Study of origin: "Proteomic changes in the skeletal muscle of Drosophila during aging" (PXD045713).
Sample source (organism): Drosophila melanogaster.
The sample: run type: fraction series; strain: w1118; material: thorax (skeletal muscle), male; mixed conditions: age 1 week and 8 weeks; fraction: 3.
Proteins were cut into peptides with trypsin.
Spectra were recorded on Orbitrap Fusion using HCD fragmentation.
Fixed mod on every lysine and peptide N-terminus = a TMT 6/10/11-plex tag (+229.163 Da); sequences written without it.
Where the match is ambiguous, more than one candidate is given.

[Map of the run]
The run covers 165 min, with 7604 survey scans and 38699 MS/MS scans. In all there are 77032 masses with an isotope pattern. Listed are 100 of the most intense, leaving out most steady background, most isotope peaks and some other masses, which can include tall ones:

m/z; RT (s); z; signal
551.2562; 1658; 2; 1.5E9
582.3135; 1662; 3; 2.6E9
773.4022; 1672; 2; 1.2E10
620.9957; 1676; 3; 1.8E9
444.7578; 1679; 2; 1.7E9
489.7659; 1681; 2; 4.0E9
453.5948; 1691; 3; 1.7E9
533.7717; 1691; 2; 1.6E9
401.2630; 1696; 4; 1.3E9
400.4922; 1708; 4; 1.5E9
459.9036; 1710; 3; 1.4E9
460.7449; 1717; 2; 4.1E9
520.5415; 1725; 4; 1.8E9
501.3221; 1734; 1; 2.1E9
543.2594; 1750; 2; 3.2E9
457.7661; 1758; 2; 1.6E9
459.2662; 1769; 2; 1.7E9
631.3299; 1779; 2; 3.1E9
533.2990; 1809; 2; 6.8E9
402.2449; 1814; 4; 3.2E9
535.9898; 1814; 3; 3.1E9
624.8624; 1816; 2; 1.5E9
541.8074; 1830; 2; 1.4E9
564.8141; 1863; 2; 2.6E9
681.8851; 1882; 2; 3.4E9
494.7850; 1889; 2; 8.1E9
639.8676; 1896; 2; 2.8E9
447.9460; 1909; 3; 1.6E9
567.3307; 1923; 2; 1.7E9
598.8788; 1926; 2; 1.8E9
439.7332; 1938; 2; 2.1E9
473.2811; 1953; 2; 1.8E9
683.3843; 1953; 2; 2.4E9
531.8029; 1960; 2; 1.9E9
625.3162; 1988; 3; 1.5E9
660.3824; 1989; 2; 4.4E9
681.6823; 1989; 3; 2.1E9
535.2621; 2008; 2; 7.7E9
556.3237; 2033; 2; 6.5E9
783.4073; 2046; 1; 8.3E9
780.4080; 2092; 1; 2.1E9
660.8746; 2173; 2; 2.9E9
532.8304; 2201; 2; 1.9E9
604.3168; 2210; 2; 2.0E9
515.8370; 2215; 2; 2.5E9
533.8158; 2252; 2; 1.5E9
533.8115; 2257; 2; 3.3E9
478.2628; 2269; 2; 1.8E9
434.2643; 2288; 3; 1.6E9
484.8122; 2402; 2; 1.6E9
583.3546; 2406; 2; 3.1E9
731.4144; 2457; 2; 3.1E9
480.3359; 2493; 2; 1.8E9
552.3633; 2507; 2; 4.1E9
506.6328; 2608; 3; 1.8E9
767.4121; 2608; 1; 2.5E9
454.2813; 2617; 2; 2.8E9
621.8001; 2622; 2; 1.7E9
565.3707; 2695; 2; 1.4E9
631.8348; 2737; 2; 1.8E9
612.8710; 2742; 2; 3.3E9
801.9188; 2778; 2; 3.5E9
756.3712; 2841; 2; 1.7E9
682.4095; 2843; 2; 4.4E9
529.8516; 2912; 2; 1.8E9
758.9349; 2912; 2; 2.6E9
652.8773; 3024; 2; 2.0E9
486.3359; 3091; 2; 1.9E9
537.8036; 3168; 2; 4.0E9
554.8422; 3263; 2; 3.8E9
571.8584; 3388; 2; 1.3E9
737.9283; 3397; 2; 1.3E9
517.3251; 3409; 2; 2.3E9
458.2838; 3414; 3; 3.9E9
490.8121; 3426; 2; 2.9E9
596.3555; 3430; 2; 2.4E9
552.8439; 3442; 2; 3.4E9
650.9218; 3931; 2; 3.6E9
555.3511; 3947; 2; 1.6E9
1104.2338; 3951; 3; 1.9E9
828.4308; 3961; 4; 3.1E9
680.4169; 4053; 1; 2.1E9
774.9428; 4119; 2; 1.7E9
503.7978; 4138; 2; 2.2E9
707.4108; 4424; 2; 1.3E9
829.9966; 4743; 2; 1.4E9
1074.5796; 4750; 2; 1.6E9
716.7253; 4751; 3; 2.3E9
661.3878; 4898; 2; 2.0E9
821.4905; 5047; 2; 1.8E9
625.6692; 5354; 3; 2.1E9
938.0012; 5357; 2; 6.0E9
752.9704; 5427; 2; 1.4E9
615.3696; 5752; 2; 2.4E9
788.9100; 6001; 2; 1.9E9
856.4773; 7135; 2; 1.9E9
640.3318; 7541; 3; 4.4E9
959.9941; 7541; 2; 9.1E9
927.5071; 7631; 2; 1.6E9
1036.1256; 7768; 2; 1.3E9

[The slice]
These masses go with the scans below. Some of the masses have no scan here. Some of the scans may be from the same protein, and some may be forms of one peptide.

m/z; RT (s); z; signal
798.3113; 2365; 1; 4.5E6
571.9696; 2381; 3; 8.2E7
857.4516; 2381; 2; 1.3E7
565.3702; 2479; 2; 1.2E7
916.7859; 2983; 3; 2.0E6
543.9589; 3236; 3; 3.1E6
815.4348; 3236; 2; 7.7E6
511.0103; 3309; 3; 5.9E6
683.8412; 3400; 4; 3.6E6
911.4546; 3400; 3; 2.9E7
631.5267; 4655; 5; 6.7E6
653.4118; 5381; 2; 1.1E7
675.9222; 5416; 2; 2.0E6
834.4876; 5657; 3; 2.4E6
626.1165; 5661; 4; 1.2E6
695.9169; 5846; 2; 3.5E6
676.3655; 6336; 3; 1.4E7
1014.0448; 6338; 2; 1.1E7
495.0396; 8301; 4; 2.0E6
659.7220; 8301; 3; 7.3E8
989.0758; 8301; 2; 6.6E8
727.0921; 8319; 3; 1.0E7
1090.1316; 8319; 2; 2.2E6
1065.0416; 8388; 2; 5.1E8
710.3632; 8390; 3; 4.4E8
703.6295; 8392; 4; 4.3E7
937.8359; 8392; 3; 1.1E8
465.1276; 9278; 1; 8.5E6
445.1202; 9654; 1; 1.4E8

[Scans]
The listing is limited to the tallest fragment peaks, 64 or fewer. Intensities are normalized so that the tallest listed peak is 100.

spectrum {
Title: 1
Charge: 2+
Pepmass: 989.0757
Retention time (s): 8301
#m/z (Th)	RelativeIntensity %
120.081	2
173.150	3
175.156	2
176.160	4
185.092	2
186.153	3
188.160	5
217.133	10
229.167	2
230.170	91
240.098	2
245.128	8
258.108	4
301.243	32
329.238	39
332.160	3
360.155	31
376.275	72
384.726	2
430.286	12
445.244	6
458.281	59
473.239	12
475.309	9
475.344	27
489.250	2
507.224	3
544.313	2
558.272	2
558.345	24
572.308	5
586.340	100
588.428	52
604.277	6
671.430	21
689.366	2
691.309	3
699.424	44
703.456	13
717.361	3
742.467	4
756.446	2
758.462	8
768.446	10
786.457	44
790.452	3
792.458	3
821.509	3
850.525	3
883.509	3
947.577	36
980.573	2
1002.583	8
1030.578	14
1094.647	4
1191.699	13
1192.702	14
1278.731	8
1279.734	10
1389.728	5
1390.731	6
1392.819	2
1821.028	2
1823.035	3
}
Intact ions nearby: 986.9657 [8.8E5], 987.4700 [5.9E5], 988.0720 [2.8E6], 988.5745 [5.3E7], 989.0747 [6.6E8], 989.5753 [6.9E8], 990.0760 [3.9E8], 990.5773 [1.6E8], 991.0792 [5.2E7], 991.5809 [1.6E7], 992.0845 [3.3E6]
Labelled peaks: 120.08 -> Imm-F; 185.09 -> internal-SP; 217.13 -> internal-PF-CO; 230.17 -> whole tag; 240.10 -> internal-EQ-H2O; 245.13 -> internal-PF; 258.11 -> internal-EQ; 301.24 -> a1+; 329.24 -> b1+; 332.16 -> internal-SPF; 360.16 -> internal-PFD; 376.28 -> y1+; 430.29 -> a2+; 445.24 -> internal-ISPF; 458.28 -> b2+; 473.24 -> internal-PFDL; 475.34 -> y2+; 489.25 -> internal-PFPF; 507.22 -> internal-FPFD; 558.35 -> a3+; 572.31 -> internal-PFDLV; 586.34 -> b3+; 588.43 -> y3+; 604.28 -> internal-PFPFD; 671.43 -> a4+; 699.42 -> b4+; 703.46 -> y4+; 717.36 -> internal-PFPFDL; 758.46 -> a5+; 768.45 -> b5-H2O+; 786.46 -> b5+; 850.53 -> y5+; 883.51 -> b6+; 947.58 -> y6+; 980.57 -> precursor-NH3++; 1002.58 -> a7+; 1030.58 -> b7+; 1094.65 -> y7+; 1191.70 -> y8+; 1192.70 -> y8+ isotope; 1278.73 -> y9+; 1279.73 -> y9+ isotope; 1389.73 -> b10+; 1390.73 -> b10+ isotope
Interpretation: VEQISPFPFDLVK
Match probability: 99%
Source protein: 2-oxoglutarate dehydrogenase, mitochondrial (Ogdh1, A8JNU6)

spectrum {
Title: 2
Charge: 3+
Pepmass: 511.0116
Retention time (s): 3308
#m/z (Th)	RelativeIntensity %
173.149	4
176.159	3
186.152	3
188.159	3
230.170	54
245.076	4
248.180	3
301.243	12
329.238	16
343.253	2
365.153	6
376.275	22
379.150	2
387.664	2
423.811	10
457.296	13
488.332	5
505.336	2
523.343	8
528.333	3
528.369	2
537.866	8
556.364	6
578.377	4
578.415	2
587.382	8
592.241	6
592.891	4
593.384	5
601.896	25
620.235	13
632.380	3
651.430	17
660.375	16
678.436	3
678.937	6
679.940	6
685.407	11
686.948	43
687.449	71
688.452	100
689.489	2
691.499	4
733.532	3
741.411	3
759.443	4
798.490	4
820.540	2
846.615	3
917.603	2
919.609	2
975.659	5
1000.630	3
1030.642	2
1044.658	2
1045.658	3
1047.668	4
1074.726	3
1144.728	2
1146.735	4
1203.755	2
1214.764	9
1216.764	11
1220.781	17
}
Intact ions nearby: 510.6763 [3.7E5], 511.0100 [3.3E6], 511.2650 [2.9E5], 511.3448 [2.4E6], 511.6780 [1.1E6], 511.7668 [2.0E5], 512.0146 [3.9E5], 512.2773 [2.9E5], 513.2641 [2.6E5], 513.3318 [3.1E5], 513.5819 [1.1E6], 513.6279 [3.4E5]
Labelled peaks: 230.17 -> whole tag; 301.24 -> a1+; 329.24 -> b1+; 376.28 -> y1+; 423.81 -> y3++; 457.30 -> b2+; 488.33 -> y4++; 505.34 -> precursor-NH3+++; 528.37 -> a3+; 537.87 -> y5++; 556.36 -> b3+; 578.38 -> b6++; 592.89 -> y6-H2O++; 593.38 -> y6-NH3++; 601.90 -> y6++; 685.41 -> b4+; 733.53 -> y2+; 798.49 -> b5+; 846.62 -> y3+; 975.66 -> y4+; 1074.73 -> y5+
Interpretation: VQVELKK
Match probability: 60%
Lower-ranked matches: VQVLEKK (prob. 15%); another sequence or form (prob. 25%)

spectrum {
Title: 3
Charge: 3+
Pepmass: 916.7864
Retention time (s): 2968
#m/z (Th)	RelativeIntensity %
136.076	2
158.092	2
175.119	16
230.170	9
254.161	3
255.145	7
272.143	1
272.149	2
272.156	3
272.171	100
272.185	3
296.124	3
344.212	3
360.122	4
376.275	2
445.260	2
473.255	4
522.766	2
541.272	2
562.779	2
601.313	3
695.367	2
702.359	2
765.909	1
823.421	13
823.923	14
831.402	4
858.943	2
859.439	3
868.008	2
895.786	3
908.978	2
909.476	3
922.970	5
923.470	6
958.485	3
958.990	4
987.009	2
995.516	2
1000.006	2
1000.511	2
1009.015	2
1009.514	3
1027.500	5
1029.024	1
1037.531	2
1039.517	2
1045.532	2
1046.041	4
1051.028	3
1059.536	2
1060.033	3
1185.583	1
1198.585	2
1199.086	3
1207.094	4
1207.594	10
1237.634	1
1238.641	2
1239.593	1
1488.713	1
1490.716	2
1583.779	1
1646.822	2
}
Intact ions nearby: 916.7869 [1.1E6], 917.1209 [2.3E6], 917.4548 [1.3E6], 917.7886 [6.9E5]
Labelled peaks: 136.08 -> Imm-Y; 158.09 -> y1-NH3+; 175.12 -> y1+; 230.17 -> whole tag; 254.16 -> y2-H2O+; 255.15 -> y2-NH3+; 272.17 -> y2+; 344.21 -> b1+; 360.12 -> internal-PM(ox)D; 445.26 -> a2+; 473.26 -> b2+; 522.77 -> b7++; 562.78 -> b8-NH3++; 601.31 -> b3+; 702.36 -> b4+; 765.91 -> b11++; 823.42 -> b12++; 823.92 -> b12++ isotope; 831.40 -> b5+; 858.94 -> b13++; 859.44 -> b13++ isotope; 922.97 -> b14++; 923.47 -> b14++ isotope; 958.49 -> b15++; 958.99 -> b15++ isotope; 1000.01 -> b16-H2O++; 1000.51 -> b16-H2O++ isotope; 1009.02 -> b16++; 1009.51 -> b16++ isotope; 1027.50 -> b7-NH3+; 1039.52 -> y10-CH4SO+; 1051.03 -> b17-NH3++; 1059.54 -> b17++; 1060.03 -> b17++ isotope; 1237.63 -> b9-NH3+; 1238.64 -> b9-NH3+ isotope
Interpretation: NEQTEGRPLYLDAQATTPM(ox)DPR
Match probability: 99%
Source protein: Cysteine desulfurase, mitochondrial (Nfs1, Q9VKD3)

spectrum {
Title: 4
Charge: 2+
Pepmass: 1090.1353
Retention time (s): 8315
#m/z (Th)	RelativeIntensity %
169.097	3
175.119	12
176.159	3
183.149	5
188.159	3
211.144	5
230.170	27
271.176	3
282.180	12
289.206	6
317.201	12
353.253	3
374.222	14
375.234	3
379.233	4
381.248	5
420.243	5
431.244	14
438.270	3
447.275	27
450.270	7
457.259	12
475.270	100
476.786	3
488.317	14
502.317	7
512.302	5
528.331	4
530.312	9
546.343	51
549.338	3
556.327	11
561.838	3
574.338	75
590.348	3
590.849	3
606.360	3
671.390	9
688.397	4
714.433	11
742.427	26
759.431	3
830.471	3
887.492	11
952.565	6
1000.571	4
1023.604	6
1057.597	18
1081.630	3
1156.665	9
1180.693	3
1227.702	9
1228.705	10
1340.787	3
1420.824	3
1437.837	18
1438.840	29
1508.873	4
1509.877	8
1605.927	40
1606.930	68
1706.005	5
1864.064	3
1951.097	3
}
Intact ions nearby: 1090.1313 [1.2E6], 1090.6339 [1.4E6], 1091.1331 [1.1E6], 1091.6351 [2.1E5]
Labelled peaks: 169.10 -> internal-PA; 175.12 -> y1+; 183.15 -> internal-PL-CO; 211.14 -> internal-PL; 230.17 -> whole tag; 271.18 -> y2-NH3+; 282.18 -> internal-APL; 289.21 -> a1+; 317.20 -> b1+; 374.22 -> b2+; 375.23 -> y3+; 379.23 -> internal-PAPL; 381.25 -> internal-PLAV; 438.27 -> internal-PLAVG; 447.28 -> a3+; 450.27 -> internal-PAPLA; 457.26 -> b3-H2O+; 475.27 -> b3+; 488.32 -> y4+; 546.34 -> a4+; 549.34 -> internal-PAPLAV; 556.33 -> b4-H2O+; 574.34 -> b4+; 671.39 -> b5+; 688.40 -> y6+; 714.43 -> a6+; 742.43 -> b6+; 759.43 -> y7+; 830.47 -> y8+; 887.49 -> y9+; 952.57 -> b8+; 1000.57 -> y10+; 1023.60 -> b9+; 1057.60 -> y11+; 1156.67 -> y12+; 1227.70 -> y13+; 1228.71 -> y13+ isotope; 1340.79 -> y14+; 1420.82 -> b14+; 1437.84 -> y15+; 1438.84 -> y15+ isotope; 1508.87 -> y16+; 1605.93 -> y17+; 1606.93 -> y17+ isotope
Interpretation: SGTVPAPLAVGLGAAAELSLR
Match probability: 99%
Source protein: Cysteine desulfurase, mitochondrial (Nfs1, Q9VKD3)

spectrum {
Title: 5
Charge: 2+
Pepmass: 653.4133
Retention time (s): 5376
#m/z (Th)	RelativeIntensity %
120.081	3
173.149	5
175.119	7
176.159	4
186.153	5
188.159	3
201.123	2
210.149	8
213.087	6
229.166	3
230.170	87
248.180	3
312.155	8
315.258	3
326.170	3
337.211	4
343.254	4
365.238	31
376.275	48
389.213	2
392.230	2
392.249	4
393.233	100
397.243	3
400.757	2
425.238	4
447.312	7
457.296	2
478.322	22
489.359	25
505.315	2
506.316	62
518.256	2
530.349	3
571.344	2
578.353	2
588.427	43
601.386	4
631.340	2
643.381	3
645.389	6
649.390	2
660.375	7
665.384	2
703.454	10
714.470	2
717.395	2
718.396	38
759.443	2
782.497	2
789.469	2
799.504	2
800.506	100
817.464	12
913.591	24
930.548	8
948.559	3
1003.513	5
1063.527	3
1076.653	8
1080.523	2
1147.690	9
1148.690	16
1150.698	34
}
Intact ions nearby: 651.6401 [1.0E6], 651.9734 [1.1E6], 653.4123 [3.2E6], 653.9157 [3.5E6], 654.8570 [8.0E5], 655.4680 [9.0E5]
Labelled peaks: 213.09 -> internal-PD; 230.17 -> whole tag; 312.16 -> internal-PDV; 326.17 -> internal-LPD; 365.24 -> a1+; 376.28 -> y1+; 393.23 -> b1+; 400.76 -> y5++; 425.24 -> internal-LPDV; 457.30 -> y6++; 478.32 -> a2+; 489.36 -> y2+; 506.32 -> b2+; 588.43 -> y3+; 703.45 -> y4+; 718.40 -> b4+; 782.50 -> y5-H2O+; 789.47 -> a5+; 800.51 -> y5+; 817.46 -> b5+; 913.59 -> y6+; 930.55 -> b6+
Interpretation: YLPDVLK
Match probability: 99%
Source protein: peptide chain release factor N(5)-glutamine methyltransferase (HemK1, Q95R65)

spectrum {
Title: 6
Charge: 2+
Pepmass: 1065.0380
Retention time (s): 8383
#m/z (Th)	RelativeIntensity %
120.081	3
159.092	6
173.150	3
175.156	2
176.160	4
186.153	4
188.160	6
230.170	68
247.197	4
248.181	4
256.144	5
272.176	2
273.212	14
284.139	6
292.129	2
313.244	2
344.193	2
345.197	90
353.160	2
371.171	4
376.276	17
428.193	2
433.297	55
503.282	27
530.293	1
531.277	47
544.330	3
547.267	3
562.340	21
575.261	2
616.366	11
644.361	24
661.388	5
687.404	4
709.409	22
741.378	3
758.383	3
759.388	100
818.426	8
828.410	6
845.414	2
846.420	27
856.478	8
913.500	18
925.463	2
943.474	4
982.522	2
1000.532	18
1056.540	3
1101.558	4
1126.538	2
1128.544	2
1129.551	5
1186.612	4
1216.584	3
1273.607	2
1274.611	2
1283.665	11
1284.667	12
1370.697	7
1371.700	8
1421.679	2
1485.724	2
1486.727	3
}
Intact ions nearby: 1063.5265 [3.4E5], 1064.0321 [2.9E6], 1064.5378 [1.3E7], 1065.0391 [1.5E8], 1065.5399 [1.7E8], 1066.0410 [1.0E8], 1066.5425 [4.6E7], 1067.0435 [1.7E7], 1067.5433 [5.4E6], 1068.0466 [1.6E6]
Labelled peaks: 120.08 -> Imm-F; 159.09 -> Imm-W; 230.17 -> whole tag; 256.14 -> internal-PW-CO; 284.14 -> internal-PW; 292.13 -> internal-SGF; 345.20 -> b1+; 353.16 -> internal-SPW-H2O; 371.17 -> internal-SPW; 376.28 -> y1+; 428.19 -> internal-PWSG; 433.30 -> y2+; 503.28 -> a2+; 531.28 -> b2+; 544.33 -> y3-H2O+; 562.34 -> y3+; 575.26 -> internal-PWSGF; 616.37 -> a3+; 644.36 -> b3+; 709.41 -> y4+; 741.38 -> b4-H2O+; 759.39 -> b4+; 818.43 -> a5+; 828.41 -> b5-H2O+; 846.42 -> b5+; 856.48 -> y5+; 913.50 -> y6+; 925.46 -> b6-H2O+; 943.47 -> b6+; 982.52 -> y7-H2O+; 1000.53 -> y7+; 1101.56 -> a7+; 1129.55 -> b7+; 1186.61 -> y8+; 1216.58 -> b8+; 1273.61 -> b9+; 1274.61 -> b9+ isotope; 1283.67 -> y9+; 1284.67 -> y9+ isotope; 1370.70 -> y10+; 1371.70 -> y10+ isotope; 1485.72 -> y11+; 1486.73 -> y11+ isotope
Interpretation: DWLDSPWSGFFEGK
Match probability: 99%
Source protein: 2-oxoglutarate dehydrogenase, mitochondrial (Ogdh1, A8JNU6)

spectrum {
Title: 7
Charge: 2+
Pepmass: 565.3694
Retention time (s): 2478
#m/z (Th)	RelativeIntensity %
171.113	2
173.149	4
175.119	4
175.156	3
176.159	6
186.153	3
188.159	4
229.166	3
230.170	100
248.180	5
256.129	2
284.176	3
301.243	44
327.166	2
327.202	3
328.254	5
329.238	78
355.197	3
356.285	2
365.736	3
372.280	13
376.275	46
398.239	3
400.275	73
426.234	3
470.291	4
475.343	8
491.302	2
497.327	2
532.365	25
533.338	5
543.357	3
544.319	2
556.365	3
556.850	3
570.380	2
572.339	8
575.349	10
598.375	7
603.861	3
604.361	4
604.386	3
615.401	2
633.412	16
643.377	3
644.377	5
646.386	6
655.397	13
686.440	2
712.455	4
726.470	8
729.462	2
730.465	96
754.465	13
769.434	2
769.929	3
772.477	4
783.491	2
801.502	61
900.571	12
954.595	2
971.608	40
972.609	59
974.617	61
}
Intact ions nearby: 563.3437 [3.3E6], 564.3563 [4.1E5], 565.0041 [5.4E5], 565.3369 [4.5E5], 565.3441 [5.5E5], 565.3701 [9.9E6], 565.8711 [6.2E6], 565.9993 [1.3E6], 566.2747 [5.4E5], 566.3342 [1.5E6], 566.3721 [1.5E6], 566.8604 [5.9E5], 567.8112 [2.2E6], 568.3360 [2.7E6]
Labelled peaks: 230.17 -> whole tag; 256.13 -> internal-PTG; 301.24 -> a1+; 327.17 -> internal-APTG; 329.24 -> b1+; 355.20 -> internal-PTGV; 365.74 -> y5++; 372.28 -> a2+; 376.28 -> y1+; 400.28 -> b2+; 475.34 -> y2+; 497.33 -> b3+; 532.37 -> y3+; 556.37 -> precursor-H2O++; 570.38 -> a4+; 598.38 -> b4+; 615.40 -> y4-H2O+; 633.41 -> y4+; 655.40 -> b5+; 712.46 -> y5-H2O+; 726.47 -> a6+; 730.47 -> y5+; 754.47 -> b6+; 783.49 -> y6-H2O+; 801.50 -> y6+
Interpretation: VAPTGVK
Match probability: 99%
Source protein: 2-oxoglutarate dehydrogenase, mitochondrial (Ogdh1, A8JNU6)

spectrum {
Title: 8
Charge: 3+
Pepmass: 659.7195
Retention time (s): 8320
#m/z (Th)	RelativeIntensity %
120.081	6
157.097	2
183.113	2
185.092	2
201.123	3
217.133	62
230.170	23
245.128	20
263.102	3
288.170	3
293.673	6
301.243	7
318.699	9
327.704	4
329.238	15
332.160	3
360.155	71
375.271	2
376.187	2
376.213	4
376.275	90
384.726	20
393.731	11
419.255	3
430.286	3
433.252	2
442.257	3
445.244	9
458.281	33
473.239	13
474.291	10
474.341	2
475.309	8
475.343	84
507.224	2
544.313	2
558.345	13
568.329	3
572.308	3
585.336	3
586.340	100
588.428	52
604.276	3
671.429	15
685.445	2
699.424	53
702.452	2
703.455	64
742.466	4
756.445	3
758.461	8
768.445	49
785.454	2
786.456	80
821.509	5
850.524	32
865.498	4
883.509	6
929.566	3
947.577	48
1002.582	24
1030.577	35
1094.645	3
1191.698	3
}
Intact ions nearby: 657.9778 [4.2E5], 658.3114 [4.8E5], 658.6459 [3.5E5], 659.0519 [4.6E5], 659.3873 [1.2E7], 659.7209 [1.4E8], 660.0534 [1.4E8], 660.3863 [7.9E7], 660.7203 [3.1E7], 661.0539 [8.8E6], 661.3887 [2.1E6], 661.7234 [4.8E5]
Same neutral mass as scan 1, at another charge and at about the same time. Recurring here: scan 1's y1+, y2+, y3+, y4+, y5+, y6+, y7+ and y8+.
Labelled peaks: 120.08 -> Imm-F; 157.10 -> internal-SP-CO; 183.11 -> internal-IS-H2O; 185.09 -> internal-SP; 201.12 -> internal-IS; 217.13 -> internal-PF-CO; 230.17 -> whole tag; 245.13 -> internal-PF; 263.10 -> internal-FD; 301.24 -> a1+; 329.24 -> b1+; 332.16 -> internal-SPF; 360.16 -> internal-PFD; 376.19 -> internal-FDL; 376.28 -> y1+; 430.29 -> a2+; 445.24 -> internal-ISPF; 458.28 -> b2+; 473.24 -> internal-PFDL; 474.29 -> y6++; 475.34 -> y2+; 507.22 -> internal-FPFD; 558.35 -> a3+; 568.33 -> b3-H2O+; 572.31 -> internal-PFDLV; 586.34 -> b3+; 588.43 -> y3+; 604.28 -> internal-PFPFD; 671.43 -> a4+; 685.45 -> y4-H2O+; 699.42 -> b4+; 703.46 -> y4+; 758.46 -> a5+; 768.45 -> b5-H2O+; 786.46 -> b5+; 850.52 -> y5+; 865.50 -> b6-H2O+; 883.51 -> b6+; 929.57 -> y6-H2O+; 947.58 -> y6+; 1002.58 -> a7+; 1030.58 -> b7+; 1094.65 -> y7+; 1191.70 -> y8+
Interpretation: VEQISPFPFDLVK
Match probability: 99%
Source protein: 2-oxoglutarate dehydrogenase, mitochondrial (Ogdh1, A8JNU6)

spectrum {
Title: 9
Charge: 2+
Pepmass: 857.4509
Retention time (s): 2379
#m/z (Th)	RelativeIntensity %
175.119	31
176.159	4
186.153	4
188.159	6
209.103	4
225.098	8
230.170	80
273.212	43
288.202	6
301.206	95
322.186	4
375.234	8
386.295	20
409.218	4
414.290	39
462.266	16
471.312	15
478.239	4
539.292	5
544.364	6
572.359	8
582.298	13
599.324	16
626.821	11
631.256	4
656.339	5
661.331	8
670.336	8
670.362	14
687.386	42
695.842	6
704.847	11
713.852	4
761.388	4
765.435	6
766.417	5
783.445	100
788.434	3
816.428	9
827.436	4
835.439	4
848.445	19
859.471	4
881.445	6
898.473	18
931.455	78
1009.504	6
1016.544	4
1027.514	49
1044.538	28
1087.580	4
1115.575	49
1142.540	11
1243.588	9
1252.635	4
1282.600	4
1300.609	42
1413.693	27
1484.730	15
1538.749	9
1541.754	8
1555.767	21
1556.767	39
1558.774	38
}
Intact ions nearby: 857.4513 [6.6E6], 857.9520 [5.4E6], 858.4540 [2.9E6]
Labelled peaks: 175.12 -> y1+; 209.10 -> internal-AH; 225.10 -> internal-HS; 230.17 -> whole tag; 273.21 -> a1+; 288.20 -> y2+; 301.21 -> b1+; 322.19 -> internal-LAH; 375.23 -> y3+; 386.30 -> a2+; 409.22 -> internal-LAHS; 414.29 -> b2+; 462.27 -> y4+; 471.31 -> b3+; 544.36 -> a4+; 572.36 -> b4+; 582.30 -> y5-NH3+; 599.32 -> y5+; 626.82 -> b10++; 661.33 -> b11-H2O++; 670.34 -> b11++; 670.36 -> y6+; 687.39 -> b5+; 704.85 -> b12-H2O++; 713.85 -> b12++; 761.39 -> b13-H2O++; 765.44 -> y7-H2O+; 766.42 -> y7-NH3+; 783.45 -> y7+; 788.43 -> a6+; 816.43 -> b6+; 848.45 -> precursor-H2O++; 881.45 -> y8-NH3+; 898.47 -> y8+; 931.46 -> b7+; 1009.50 -> y9-H2O+; 1016.54 -> a8+; 1027.51 -> y9+; 1044.54 -> b8+; 1087.58 -> a9+; 1115.58 -> b9+; 1142.54 -> y10+; 1243.59 -> y11+; 1252.64 -> b10+; 1282.60 -> y12-H2O+; 1300.61 -> y12+; 1413.69 -> y13+
Interpretation: AIGTDEDLAHSSIR
Match probability: 99%
Source protein: Cysteine desulfurase, mitochondrial (Nfs1, Q9VKD3)

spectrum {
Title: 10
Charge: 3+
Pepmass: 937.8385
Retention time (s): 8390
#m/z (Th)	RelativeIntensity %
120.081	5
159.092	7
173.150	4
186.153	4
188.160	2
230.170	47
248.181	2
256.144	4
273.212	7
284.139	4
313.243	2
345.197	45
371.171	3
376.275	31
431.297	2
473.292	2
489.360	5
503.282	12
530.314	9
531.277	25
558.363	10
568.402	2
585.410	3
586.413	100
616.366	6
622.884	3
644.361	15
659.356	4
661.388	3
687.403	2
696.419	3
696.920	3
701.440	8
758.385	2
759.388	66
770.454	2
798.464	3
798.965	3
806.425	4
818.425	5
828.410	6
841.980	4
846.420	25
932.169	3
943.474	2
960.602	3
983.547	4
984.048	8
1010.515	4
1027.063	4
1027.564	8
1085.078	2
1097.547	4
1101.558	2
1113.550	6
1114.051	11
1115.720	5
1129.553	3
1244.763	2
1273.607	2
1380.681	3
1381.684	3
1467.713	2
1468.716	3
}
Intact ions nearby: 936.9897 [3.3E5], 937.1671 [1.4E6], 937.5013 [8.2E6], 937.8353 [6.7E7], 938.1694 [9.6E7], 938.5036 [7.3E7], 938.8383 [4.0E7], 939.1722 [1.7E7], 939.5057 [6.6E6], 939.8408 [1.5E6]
Relative to scan 6, the neutral mass is about 682.43 Da heavier. Recurring here: scan 6's b2+, b3+, b4+, b5+, b6+, b7+, b9+ and y1+. Shifted by that mass: that scan's y2+ to 1115.72 (y6+ here), y3+ to 1244.76 (y7+ here).
Labelled peaks: 120.08 -> Imm-F; 159.09 -> Imm-W; 230.17 -> whole tag; 256.14 -> internal-PW-CO; 284.14 -> internal-PW; 345.20 -> b1+; 371.17 -> internal-SPW; 376.28 -> y1+; 473.29 -> internal-KD; 489.36 -> y2+; 503.28 -> a2+; 530.31 -> internal-GKD; 531.28 -> b2+; 558.36 -> y6++; 568.40 -> y3-H2O+; 586.41 -> y3+; 616.37 -> a3+; 622.88 -> y7++; 644.36 -> b3+; 659.36 -> internal-EGKD; 696.42 -> y8++; 696.92 -> y8++ isotope; 701.44 -> y4+; 759.39 -> b4+; 798.46 -> y10++; 798.97 -> y10++ isotope; 818.43 -> a5+; 828.41 -> b5-H2O+; 841.98 -> y11++; 846.42 -> b5+; 932.17 -> precursor-NH3+++; 943.47 -> b6+; 983.55 -> y13++; 984.05 -> y13++ isotope; 1027.06 -> y14++; 1027.56 -> y14++ isotope; 1101.56 -> a7+; 1113.55 -> b15++; 1114.05 -> b15++ isotope; 1115.72 -> y6+; 1129.55 -> b7+; 1244.76 -> y7+; 1273.61 -> b9+
Interpretation: DWLDSPWSGFFEGKDPLK
Match probability: 99%
Source protein: 2-oxoglutarate dehydrogenase, mitochondrial (Ogdh1, A8JNU6)

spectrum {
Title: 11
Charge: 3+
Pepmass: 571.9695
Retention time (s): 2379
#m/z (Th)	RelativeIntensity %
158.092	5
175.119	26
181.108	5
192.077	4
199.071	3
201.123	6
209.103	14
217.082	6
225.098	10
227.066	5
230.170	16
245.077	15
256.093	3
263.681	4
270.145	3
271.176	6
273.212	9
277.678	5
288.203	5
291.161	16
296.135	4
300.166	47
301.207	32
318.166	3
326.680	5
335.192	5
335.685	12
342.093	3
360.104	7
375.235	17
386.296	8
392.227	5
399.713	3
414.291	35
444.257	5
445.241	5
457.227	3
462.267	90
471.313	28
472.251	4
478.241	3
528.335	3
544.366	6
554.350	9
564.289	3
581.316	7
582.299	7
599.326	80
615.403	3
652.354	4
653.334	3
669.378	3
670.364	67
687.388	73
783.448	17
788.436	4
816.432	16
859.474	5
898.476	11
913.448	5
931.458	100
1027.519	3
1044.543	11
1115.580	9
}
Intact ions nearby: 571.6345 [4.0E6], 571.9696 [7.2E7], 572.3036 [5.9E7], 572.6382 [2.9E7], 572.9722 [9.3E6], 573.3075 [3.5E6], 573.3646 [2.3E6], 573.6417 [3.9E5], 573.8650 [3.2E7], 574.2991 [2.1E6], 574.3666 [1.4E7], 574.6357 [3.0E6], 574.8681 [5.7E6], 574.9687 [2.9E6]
The same neutral mass as scan 9, at another charge and at about the same time. The peaks in common include that scan's y2+, y3+, y4+, y5+, y6+, y7+, y8+ and y9+.
Labelled peaks: 158.09 -> y1-NH3+; 175.12 -> y1+; 181.11 -> internal-AH-CO; 199.07 -> internal-TD-H2O; 201.12 -> internal-SI; 209.10 -> internal-AH; 217.08 -> internal-TD; 225.10 -> internal-HS; 227.07 -> internal-DE-H2O; 230.17 -> whole tag; 245.08 -> internal-DE; 271.18 -> y2-NH3+; 273.21 -> a1+; 288.20 -> y2+; 291.16 -> y5-H2O++; 296.14 -> internal-AHS; 300.17 -> y5++; 301.21 -> b1+; 326.68 -> y6-H2O++; 335.69 -> y6++; 342.09 -> internal-DED-H2O; 360.10 -> internal-DED; 375.24 -> y3+; 386.30 -> a2+; 392.23 -> y7++; 414.29 -> b2+; 444.26 -> y4-H2O+; 445.24 -> y4-NH3+; 462.27 -> y4+; 471.31 -> b3+; 554.35 -> b4-H2O+; 581.32 -> y5-H2O+; 582.30 -> y5-NH3+; 599.33 -> y5+; 652.35 -> y6-H2O+; 653.33 -> y6-NH3+; 669.38 -> b5-H2O+; 670.36 -> y6+; 687.39 -> b5+; 783.45 -> y7+; 788.44 -> a6+; 816.43 -> b6+; 898.48 -> y8+; 913.45 -> b7-H2O+; 931.46 -> b7+; 1027.52 -> y9+; 1044.54 -> b8+; 1115.58 -> b9+
Interpretation: AIGTDEDLAHSSIR
Match probability: 99%
Source protein: Cysteine desulfurase, mitochondrial (Nfs1, Q9VKD3)

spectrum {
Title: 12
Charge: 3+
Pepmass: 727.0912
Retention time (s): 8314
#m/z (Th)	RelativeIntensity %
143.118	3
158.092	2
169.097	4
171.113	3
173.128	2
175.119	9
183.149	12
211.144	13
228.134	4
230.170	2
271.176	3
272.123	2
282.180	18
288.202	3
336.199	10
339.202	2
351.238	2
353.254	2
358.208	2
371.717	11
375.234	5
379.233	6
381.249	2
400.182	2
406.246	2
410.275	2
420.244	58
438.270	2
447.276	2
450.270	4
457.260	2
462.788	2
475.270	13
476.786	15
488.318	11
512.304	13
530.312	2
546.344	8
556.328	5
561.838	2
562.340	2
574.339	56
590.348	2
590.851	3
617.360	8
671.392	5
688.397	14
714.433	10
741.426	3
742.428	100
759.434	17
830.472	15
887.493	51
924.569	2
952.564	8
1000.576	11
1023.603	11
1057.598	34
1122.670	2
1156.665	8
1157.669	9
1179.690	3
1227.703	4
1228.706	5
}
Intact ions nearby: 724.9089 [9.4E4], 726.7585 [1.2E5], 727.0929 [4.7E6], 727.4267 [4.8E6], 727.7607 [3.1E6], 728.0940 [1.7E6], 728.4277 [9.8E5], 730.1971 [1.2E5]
Same neutral mass as scan 4, at another charge and at about the same time. The peaks in common include that scan's y6+, y7+, y8+, y9+, y10+, y11+, y12+ and y13+.
Labelled peaks: 143.12 -> internal-AV-CO; 158.09 -> y1-NH3+; 169.10 -> internal-PA; 171.11 -> internal-AV; 175.12 -> y1+; 183.15 -> internal-PL-CO; 211.14 -> internal-PL; 228.13 -> internal-AVG; 230.17 -> whole tag; 271.18 -> y2-NH3+; 272.12 -> internal-AAE; 282.18 -> internal-APL; 288.20 -> y2+; 358.21 -> y3-NH3+; 375.23 -> y3+; 379.23 -> internal-PAPL; 381.25 -> internal-PLAV; 438.27 -> internal-PLAVG; 447.28 -> a3+; 450.27 -> internal-PAPLA; 457.26 -> b3-H2O+; 475.27 -> b3+; 488.32 -> y4+; 546.34 -> a4+; 556.33 -> b4-H2O+; 574.34 -> b4+; 617.36 -> y5+; 671.39 -> b5+; 688.40 -> y6+; 714.43 -> a6+; 741.43 -> y7-H2O+; 742.43 -> b6+; 759.43 -> y7+; 830.47 -> y8+; 887.49 -> y9+; 924.57 -> a8+; 952.56 -> b8+; 1000.58 -> y10+; 1023.60 -> b9+; 1057.60 -> y11+; 1122.67 -> b10+; 1156.67 -> y12+; 1157.67 -> y12+ isotope; 1179.69 -> b11+; 1227.70 -> y13+; 1228.71 -> y13+ isotope
Interpretation: SGTVPAPLAVGLGAAAELSLR
Match probability: 99%
Source protein: Cysteine desulfurase, mitochondrial (Nfs1, Q9VKD3)

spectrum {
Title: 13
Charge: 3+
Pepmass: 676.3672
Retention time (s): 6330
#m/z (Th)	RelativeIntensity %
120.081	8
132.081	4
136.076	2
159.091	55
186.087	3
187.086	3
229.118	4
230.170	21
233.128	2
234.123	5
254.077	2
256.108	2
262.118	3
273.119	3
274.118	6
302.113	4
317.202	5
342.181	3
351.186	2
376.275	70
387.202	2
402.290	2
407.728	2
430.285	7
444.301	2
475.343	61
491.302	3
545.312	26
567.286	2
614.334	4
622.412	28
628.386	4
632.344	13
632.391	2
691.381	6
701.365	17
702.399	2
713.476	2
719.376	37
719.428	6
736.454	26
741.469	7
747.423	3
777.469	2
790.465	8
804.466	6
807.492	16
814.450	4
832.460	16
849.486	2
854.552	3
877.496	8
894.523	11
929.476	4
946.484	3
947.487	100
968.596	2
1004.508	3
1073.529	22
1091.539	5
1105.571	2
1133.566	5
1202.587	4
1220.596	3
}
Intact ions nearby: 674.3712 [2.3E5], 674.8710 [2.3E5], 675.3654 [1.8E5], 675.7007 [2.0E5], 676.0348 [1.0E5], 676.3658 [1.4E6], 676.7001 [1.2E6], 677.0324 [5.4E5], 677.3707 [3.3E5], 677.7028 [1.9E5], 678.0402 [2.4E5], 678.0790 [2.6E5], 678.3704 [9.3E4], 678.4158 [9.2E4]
Labelled peaks: 120.08 -> Imm-F; 159.09 -> Imm-W; 186.09 -> internal-AN; 229.12 -> internal-ID; 230.17 -> whole tag; 234.12 -> internal-NF-CO; 256.11 -> internal-WS-H2O; 262.12 -> internal-NF; 273.12 -> internal-SAN; 274.12 -> internal-WS; 302.11 -> internal-DW; 317.20 -> b1+; 376.28 -> y1+; 402.29 -> a2+; 430.29 -> b2+; 475.34 -> y2+; 545.31 -> b3+; 614.33 -> b4-H2O+; 622.41 -> y3+; 632.34 -> b4+; 691.38 -> a5+; 701.37 -> b5-H2O+; 719.38 -> b5+; 719.43 -> y4-NH3+; 736.45 -> y4+; 790.47 -> y5-NH3+; 804.47 -> a6+; 807.49 -> y5+; 814.45 -> b6-H2O+; 832.46 -> b6+; 877.50 -> y6-NH3+; 894.52 -> y6+; 929.48 -> b7-H2O+; 947.49 -> b7+; 1105.57 -> a8+; 1133.57 -> b8+; 1202.59 -> b9-H2O+; 1220.60 -> b9+
Interpretation: SIDSSLDWSANFVK
Match probability: 99%
Source protein: Probable citrate synthase, mitochondrial (Cs1, Q9W401)

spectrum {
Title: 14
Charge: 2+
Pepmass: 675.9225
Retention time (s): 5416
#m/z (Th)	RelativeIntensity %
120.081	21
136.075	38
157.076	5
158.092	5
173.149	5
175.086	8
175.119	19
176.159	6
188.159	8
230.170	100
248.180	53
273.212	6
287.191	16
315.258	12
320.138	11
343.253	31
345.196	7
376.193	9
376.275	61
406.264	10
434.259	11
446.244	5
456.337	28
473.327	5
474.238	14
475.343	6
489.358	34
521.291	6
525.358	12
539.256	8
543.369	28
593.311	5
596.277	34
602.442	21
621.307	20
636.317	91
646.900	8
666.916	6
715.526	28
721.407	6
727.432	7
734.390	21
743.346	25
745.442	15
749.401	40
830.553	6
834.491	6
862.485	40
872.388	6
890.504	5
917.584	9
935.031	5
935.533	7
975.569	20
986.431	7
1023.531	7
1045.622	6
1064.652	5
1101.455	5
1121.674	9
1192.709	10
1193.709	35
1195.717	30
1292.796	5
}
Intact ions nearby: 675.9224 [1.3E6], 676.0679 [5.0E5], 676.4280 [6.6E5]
Labelled peaks: 120.08 -> Imm-F; 230.17 -> whole tag; 287.19 -> b1+; 376.28 -> y1+; 406.26 -> a2+; 434.26 -> b2+; 489.36 -> y2+; 521.29 -> b3+; 602.44 -> y3+; 636.32 -> b4+; 666.92 -> precursor-H2O++; 715.53 -> y4+; 721.41 -> a5+; 749.40 -> b5+; 830.55 -> y5+; 834.49 -> a6+; 862.49 -> b6+; 917.58 -> y6+; 975.57 -> b7+; 1064.65 -> y7+
Interpretation: GFSDIIIK
Match probability: 99%
Source protein: MIP15508p (CG8907-RA, D3DMM2)

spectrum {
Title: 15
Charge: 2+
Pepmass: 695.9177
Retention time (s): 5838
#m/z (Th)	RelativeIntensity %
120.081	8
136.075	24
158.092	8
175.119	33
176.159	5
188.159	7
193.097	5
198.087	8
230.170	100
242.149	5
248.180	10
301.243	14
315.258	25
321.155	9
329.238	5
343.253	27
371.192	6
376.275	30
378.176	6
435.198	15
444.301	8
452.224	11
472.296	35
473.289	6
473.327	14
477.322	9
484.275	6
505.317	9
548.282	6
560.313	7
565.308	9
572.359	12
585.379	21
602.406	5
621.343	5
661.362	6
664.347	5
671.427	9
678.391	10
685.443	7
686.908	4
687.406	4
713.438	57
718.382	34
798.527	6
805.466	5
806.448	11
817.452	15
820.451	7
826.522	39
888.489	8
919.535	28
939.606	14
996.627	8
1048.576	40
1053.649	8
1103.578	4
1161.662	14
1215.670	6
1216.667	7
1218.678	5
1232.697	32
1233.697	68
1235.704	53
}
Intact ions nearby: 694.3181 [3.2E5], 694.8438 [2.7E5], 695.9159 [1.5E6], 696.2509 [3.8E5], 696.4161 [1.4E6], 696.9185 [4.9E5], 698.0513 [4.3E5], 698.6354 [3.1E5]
Labelled peaks: 136.08 -> Imm-Y; 158.09 -> y1-NH3+; 175.12 -> y1+; 230.17 -> whole tag; 242.15 -> internal-LQ; 315.26 -> a1+; 321.16 -> y2-NH3+; 343.25 -> b1+; 371.19 -> internal-ELQ; 378.18 -> y3-NH3+; 435.20 -> y4-NH3+; 444.30 -> a2+; 452.22 -> y4+; 472.30 -> b2+; 484.28 -> internal-ELQL; 548.28 -> y5-NH3+; 565.31 -> y5+; 585.38 -> b3+; 661.36 -> y6-NH3+; 678.39 -> y6+; 685.44 -> a4+; 686.91 -> precursor-H2O++; 687.41 -> precursor-NH3++; 713.44 -> b4+; 798.53 -> a5+; 806.45 -> y7+; 826.52 -> b5+; 919.54 -> y8+; 939.61 -> b6+; 996.63 -> b7+; 1048.58 -> y9+; 1053.65 -> b8+
Interpretation: IELQLIGGYR
Match probability: 99%
Source protein: LD05256p (Ntan1, Q8MSD1)

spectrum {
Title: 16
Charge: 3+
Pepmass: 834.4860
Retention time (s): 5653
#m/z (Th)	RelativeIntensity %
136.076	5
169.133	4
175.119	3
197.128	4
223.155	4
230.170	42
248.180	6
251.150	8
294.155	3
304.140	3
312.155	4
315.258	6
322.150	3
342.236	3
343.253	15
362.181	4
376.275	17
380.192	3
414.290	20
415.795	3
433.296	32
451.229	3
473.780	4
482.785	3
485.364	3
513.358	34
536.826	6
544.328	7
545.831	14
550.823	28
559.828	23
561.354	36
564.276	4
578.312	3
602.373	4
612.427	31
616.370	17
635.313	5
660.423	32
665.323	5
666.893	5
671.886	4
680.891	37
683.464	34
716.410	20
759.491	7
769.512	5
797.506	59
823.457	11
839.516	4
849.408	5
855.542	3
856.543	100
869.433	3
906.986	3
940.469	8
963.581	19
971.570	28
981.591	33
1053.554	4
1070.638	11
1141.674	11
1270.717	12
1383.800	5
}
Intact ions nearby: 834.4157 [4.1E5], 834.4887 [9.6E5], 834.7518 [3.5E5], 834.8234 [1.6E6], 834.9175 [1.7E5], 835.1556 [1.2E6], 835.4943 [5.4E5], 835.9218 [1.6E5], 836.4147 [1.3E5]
Labelled peaks: 169.13 -> internal-PV-CO; 197.13 -> internal-PV; 223.16 -> internal-HL-CO; 230.17 -> whole tag; 251.15 -> internal-HL; 304.14 -> internal-PSH-H2O; 312.16 -> internal-VDP; 315.26 -> a1+; 322.15 -> internal-PSH; 343.25 -> b1+; 362.18 -> internal-HLE-H2O; 376.28 -> y1+; 380.19 -> internal-HLE; 414.29 -> b2+; 433.30 -> y2+; 451.23 -> internal-HLEA; 485.36 -> a3+; 513.36 -> b3+; 544.33 -> y3-NH3+; 550.82 -> b9-H2O++; 559.83 -> b9++; 561.35 -> y3+; 564.28 -> internal-PSHLE; 612.43 -> b4+; 616.37 -> b10++; 635.31 -> internal-PSHLEA; 660.42 -> y4+; 671.89 -> b11-H2O++; 680.89 -> b11++; 683.46 -> b5+; 716.41 -> b12++; 759.49 -> y5+; 769.51 -> a6+; 797.51 -> b6+; 823.46 -> b14++; 839.52 -> y6-NH3+; 856.54 -> y6+; 963.58 -> b8-H2O+; 971.57 -> y7+; 981.59 -> b8+; 1070.64 -> y8+; 1141.67 -> y9+; 1270.72 -> y10+; 1383.80 -> y11+
Interpretation: LAVVANPSHLEAVDPVVQGK
Match probability: 99%
Source protein: 2-oxoglutarate dehydrogenase, mitochondrial (Ogdh1, A8JNU6)

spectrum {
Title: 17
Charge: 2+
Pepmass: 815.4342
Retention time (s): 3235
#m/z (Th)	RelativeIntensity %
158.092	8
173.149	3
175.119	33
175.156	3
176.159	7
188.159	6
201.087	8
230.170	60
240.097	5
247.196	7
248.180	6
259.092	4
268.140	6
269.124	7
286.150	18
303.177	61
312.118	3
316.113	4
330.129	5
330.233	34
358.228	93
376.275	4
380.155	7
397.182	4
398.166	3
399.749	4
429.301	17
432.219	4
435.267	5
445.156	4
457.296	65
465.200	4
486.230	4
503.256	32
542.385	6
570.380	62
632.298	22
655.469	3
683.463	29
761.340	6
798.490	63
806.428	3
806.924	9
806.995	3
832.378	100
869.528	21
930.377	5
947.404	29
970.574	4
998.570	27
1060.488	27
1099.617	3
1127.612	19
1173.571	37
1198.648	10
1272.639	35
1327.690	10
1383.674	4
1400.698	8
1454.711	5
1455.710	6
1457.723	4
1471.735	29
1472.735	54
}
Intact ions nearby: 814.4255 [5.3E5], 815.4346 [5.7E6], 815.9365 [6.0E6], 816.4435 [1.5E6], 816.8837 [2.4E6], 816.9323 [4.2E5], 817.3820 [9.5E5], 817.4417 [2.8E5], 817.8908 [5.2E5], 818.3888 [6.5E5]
Labelled peaks: 158.09 -> y1-NH3+; 175.12 -> y1+; 201.09 -> internal-AE; 230.17 -> whole tag; 259.09 -> internal-EE; 286.15 -> y2-NH3+; 303.18 -> y2+; 312.12 -> internal-AEE-H2O; 316.11 -> internal-DAE; 330.13 -> internal-AEE; 330.23 -> a1+; 358.23 -> b1+; 429.30 -> a2+; 432.22 -> y3+; 445.16 -> internal-DAEE; 457.30 -> b2+; 465.20 -> y8-H2O++; 486.23 -> y4-NH3+; 503.26 -> y4+; 542.39 -> a3+; 570.38 -> b3+; 632.30 -> y5+; 655.47 -> a4+; 683.46 -> b4+; 761.34 -> y6+; 798.49 -> b5+; 806.43 -> precursor-H2O++; 806.92 -> precursor-NH3++; 832.38 -> y7+; 869.53 -> b6+; 930.38 -> y8-NH3+; 947.40 -> y8+; 970.57 -> a7+; 998.57 -> b7+; 1060.49 -> y9+; 1099.62 -> a8+; 1127.61 -> b8+; 1173.57 -> y10+; 1198.65 -> b9+; 1272.64 -> y11+; 1327.69 -> b10+
Interpretation: QVLIDAEEAEQR
Match probability: 99%
Source protein: MIP04546p (CG12214-RB, C6SUV9)

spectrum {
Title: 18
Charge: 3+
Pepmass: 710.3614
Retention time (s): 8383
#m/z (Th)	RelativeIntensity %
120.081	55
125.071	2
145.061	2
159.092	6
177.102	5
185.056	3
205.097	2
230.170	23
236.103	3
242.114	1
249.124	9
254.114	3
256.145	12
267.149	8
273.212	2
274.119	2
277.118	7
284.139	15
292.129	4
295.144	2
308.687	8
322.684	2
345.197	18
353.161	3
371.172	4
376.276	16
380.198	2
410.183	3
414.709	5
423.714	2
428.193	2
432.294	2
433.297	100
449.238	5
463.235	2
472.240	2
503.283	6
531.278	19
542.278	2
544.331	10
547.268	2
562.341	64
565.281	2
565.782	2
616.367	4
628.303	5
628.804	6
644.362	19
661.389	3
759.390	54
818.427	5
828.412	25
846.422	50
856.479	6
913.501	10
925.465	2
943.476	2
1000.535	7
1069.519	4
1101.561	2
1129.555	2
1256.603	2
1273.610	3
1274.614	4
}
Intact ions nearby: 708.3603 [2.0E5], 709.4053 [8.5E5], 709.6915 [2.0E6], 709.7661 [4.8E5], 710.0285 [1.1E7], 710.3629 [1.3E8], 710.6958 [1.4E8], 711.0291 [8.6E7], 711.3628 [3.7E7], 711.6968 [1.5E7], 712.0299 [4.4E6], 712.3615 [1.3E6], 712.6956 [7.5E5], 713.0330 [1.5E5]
The same neutral mass as scan 6, at another charge and at about the same time. The peaks in common include scan 6's b7+, b9+, y1+, y2+, y3+, y5+, y6+ and y7+.
Labelled peaks: 120.08 -> Imm-F; 145.06 -> internal-SG; 159.09 -> Imm-W; 177.10 -> internal-GF-CO; 205.10 -> internal-GF; 230.17 -> whole tag; 249.12 -> internal-FE-CO; 256.15 -> internal-PW-CO; 267.15 -> internal-FF-CO; 274.12 -> internal-WS; 277.12 -> internal-FE; 284.14 -> internal-PW; 292.13 -> internal-SGF; 295.14 -> internal-FF; 345.20 -> b1+; 353.16 -> internal-SPW-H2O; 371.17 -> internal-SPW; 376.28 -> y1+; 428.19 -> internal-PWSG; 433.30 -> y2+; 503.28 -> a2+; 531.28 -> b2+; 544.33 -> y3-H2O+; 562.34 -> y3+; 616.37 -> a3+; 644.36 -> b3+; 759.39 -> b4+; 818.43 -> a5+; 828.41 -> b5-H2O+; 846.42 -> b5+; 856.48 -> y5+; 913.50 -> y6+; 925.47 -> b6-H2O+; 943.48 -> b6+; 1000.54 -> y7+; 1101.56 -> a7+; 1129.56 -> b7+; 1273.61 -> b9+; 1274.61 -> b9+ isotope
Interpretation: DWLDSPWSGFFEGK
Match probability: 99%
Source protein: 2-oxoglutarate dehydrogenase, mitochondrial (Ogdh1, A8JNU6)

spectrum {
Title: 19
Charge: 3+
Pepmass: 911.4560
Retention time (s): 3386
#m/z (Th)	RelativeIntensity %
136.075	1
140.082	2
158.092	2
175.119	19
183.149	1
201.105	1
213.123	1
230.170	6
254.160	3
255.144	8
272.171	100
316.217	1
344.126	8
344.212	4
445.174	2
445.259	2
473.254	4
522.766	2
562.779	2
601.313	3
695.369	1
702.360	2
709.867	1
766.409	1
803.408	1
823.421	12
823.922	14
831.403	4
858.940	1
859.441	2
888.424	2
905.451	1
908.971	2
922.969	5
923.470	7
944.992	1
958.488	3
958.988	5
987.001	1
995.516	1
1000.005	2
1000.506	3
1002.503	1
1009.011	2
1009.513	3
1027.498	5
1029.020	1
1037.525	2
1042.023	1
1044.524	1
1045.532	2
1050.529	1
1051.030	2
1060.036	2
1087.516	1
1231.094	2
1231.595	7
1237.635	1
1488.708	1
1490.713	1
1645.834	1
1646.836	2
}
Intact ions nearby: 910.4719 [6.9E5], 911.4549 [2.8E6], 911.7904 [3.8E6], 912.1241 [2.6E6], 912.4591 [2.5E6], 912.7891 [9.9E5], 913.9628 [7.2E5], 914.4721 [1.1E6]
Against scan 3, this peptide measures about 15.99 Da lighter. Recurring here: that scan's b7++, b12++, b13++, b14++, b15++, b16++, y1+ and y2+.
Labelled peaks: 136.08 -> Imm-Y; 158.09 -> y1-NH3+; 175.12 -> y1+; 230.17 -> whole tag; 254.16 -> y2-H2O+; 255.14 -> y2-NH3+; 272.17 -> y2+; 316.22 -> a1+; 344.13 -> internal-PMD; 344.21 -> b1+; 445.17 -> internal-TPMD; 445.26 -> a2+; 473.25 -> b2+; 522.77 -> b7++; 562.78 -> b8-NH3++; 601.31 -> b3+; 702.36 -> b4+; 803.41 -> a5+; 823.42 -> b12++; 823.92 -> b12++ isotope; 831.40 -> b5+; 858.94 -> b13++; 859.44 -> b13++ isotope; 888.42 -> b6+; 905.45 -> precursor-H2O+++; 922.97 -> b14++; 923.47 -> b14++ isotope; 958.49 -> b15++; 958.99 -> b15++ isotope; 1000.01 -> b16-H2O++; 1000.51 -> b16-NH3++; 1009.01 -> b16++; 1009.51 -> b16++ isotope; 1027.50 -> b7-NH3+; 1044.52 -> b7+; 1050.53 -> b17-H2O++; 1051.03 -> b17-NH3++; 1087.52 -> y10+; 1231.09 -> b20++; 1237.64 -> b9-NH3+; 1645.83 -> b12+; 1646.84 -> b12+ isotope
Interpretation: NEQTEGRPLYLDAQATTPMDPR
Match probability: 99%
Source protein: Cysteine desulfurase, mitochondrial (Nfs1, Q9VKD3)

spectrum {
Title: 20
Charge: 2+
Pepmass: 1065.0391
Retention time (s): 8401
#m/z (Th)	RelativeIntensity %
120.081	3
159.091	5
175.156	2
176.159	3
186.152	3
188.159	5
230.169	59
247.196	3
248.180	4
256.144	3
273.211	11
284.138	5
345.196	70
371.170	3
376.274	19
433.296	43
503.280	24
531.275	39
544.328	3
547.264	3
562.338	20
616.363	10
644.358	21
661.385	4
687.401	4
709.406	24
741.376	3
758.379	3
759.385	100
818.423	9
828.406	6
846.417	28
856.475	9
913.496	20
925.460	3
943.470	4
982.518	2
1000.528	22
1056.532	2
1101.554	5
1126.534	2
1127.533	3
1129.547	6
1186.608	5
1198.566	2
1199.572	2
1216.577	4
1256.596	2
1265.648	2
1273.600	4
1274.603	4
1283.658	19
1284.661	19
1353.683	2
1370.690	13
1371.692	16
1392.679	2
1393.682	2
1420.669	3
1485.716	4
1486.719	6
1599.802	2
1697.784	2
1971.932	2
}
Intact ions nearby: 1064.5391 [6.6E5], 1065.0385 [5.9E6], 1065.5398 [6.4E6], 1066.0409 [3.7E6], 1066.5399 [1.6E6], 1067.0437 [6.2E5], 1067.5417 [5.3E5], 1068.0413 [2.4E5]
Same neutral mass as scan 18, at another charge and at about the same time. Recurring here: scan 18's b7+, b9+, y1+, y2+, y3+, y5+, y6+ and y7+.
Labelled peaks: 120.08 -> Imm-F; 159.09 -> Imm-W; 230.17 -> whole tag; 256.14 -> internal-PW-CO; 284.14 -> internal-PW; 345.20 -> b1+; 371.17 -> internal-SPW; 376.27 -> y1+; 433.30 -> y2+; 503.28 -> a2+; 531.28 -> b2+; 544.33 -> y3-H2O+; 562.34 -> y3+; 616.36 -> a3+; 644.36 -> b3+; 709.41 -> y4+; 741.38 -> b4-H2O+; 759.39 -> b4+; 818.42 -> a5+; 828.41 -> b5-H2O+; 846.42 -> b5+; 856.48 -> y5+; 913.50 -> y6+; 925.46 -> b6-H2O+; 943.47 -> b6+; 982.52 -> y7-H2O+; 1000.53 -> y7+; 1056.53 -> precursor-NH3++; 1101.55 -> a7+; 1129.55 -> b7+; 1186.61 -> y8+; 1198.57 -> b8-H2O+; 1199.57 -> b8-H2O+ isotope; 1216.58 -> b8+; 1265.65 -> y9-H2O+; 1273.60 -> b9+; 1274.60 -> b9+ isotope; 1283.66 -> y9+; 1284.66 -> y9+ isotope; 1370.69 -> y10+; 1371.69 -> y10+ isotope; 1392.68 -> a10+; 1393.68 -> a10+ isotope; 1420.67 -> b10+; 1485.72 -> y11+; 1486.72 -> y11+ isotope
Interpretation: DWLDSPWSGFFEGK
Match probability: 99%
Source protein: 2-oxoglutarate dehydrogenase, mitochondrial (Ogdh1, A8JNU6)

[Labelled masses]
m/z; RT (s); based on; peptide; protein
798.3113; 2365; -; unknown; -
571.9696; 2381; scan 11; AIGTDEDLAHSSIR; Nfs1
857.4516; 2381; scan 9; AIGTDEDLAHSSIR; Nfs1
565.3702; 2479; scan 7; VAPTGVK; Ogdh1
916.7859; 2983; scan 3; NEQTEGRPLYLDAQATTPM(ox)DPR; Nfs1
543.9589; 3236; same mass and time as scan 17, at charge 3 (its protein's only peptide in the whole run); QVLIDAEEAEQR; MIP04546p (C6SUV9) (rests on one peptide)
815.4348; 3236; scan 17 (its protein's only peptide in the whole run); QVLIDAEEAEQR; MIP04546p (C6SUV9) (rests on one peptide)
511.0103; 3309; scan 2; VQVELKK (uncertain); -
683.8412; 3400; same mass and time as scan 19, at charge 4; NEQTEGRPLYLDAQATTPMDPR; Nfs1
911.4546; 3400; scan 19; NEQTEGRPLYLDAQATTPMDPR; Nfs1
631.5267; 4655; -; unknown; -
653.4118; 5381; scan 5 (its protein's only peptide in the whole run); YLPDVLK; HemK1 (rests on one peptide)
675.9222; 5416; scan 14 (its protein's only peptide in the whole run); GFSDIIIK; MIP15508p (D3DMM2) (rests on one peptide)
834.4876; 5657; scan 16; LAVVANPSHLEAVDPVVQGK; Ogdh1
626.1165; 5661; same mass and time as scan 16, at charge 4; LAVVANPSHLEAVDPVVQGK; Ogdh1
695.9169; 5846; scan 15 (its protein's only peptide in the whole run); IELQLIGGYR; Ntan1 (rests on one peptide)
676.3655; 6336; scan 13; SIDSSLDWSANFVK; Cs1
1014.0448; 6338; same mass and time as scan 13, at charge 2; SIDSSLDWSANFVK; Cs1
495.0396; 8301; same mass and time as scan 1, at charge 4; VEQISPFPFDLVK; Ogdh1
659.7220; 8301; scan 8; VEQISPFPFDLVK; Ogdh1
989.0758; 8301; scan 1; VEQISPFPFDLVK; Ogdh1
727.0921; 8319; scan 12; SGTVPAPLAVGLGAAAELSLR; Nfs1
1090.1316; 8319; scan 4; SGTVPAPLAVGLGAAAELSLR; Nfs1
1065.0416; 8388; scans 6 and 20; DWLDSPWSGFFEGK; Ogdh1
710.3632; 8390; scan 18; DWLDSPWSGFFEGK; Ogdh1
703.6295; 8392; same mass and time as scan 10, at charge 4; DWLDSPWSGFFEGKDPLK; Ogdh1
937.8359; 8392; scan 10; DWLDSPWSGFFEGKDPLK; Ogdh1
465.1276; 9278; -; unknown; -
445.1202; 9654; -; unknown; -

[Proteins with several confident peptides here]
- Scans 1, 6, 7, 8, 10, 16, 18 and 20: 5 peptides of 2-oxoglutarate dehydrogenase, mitochondrial (Ogdh1, A8JNU6). These scans cover residues 362-381, 577-601 and 922-934 of its 1105 residues.
- Scans 3, 4, 9, 11, 12 and 19: 3 peptides of Cysteine desulfurase, mitochondrial (Nfs1, Q9VKD3). These scans cover residues 56-77, 298-318 and 399-412 of its 462 residues.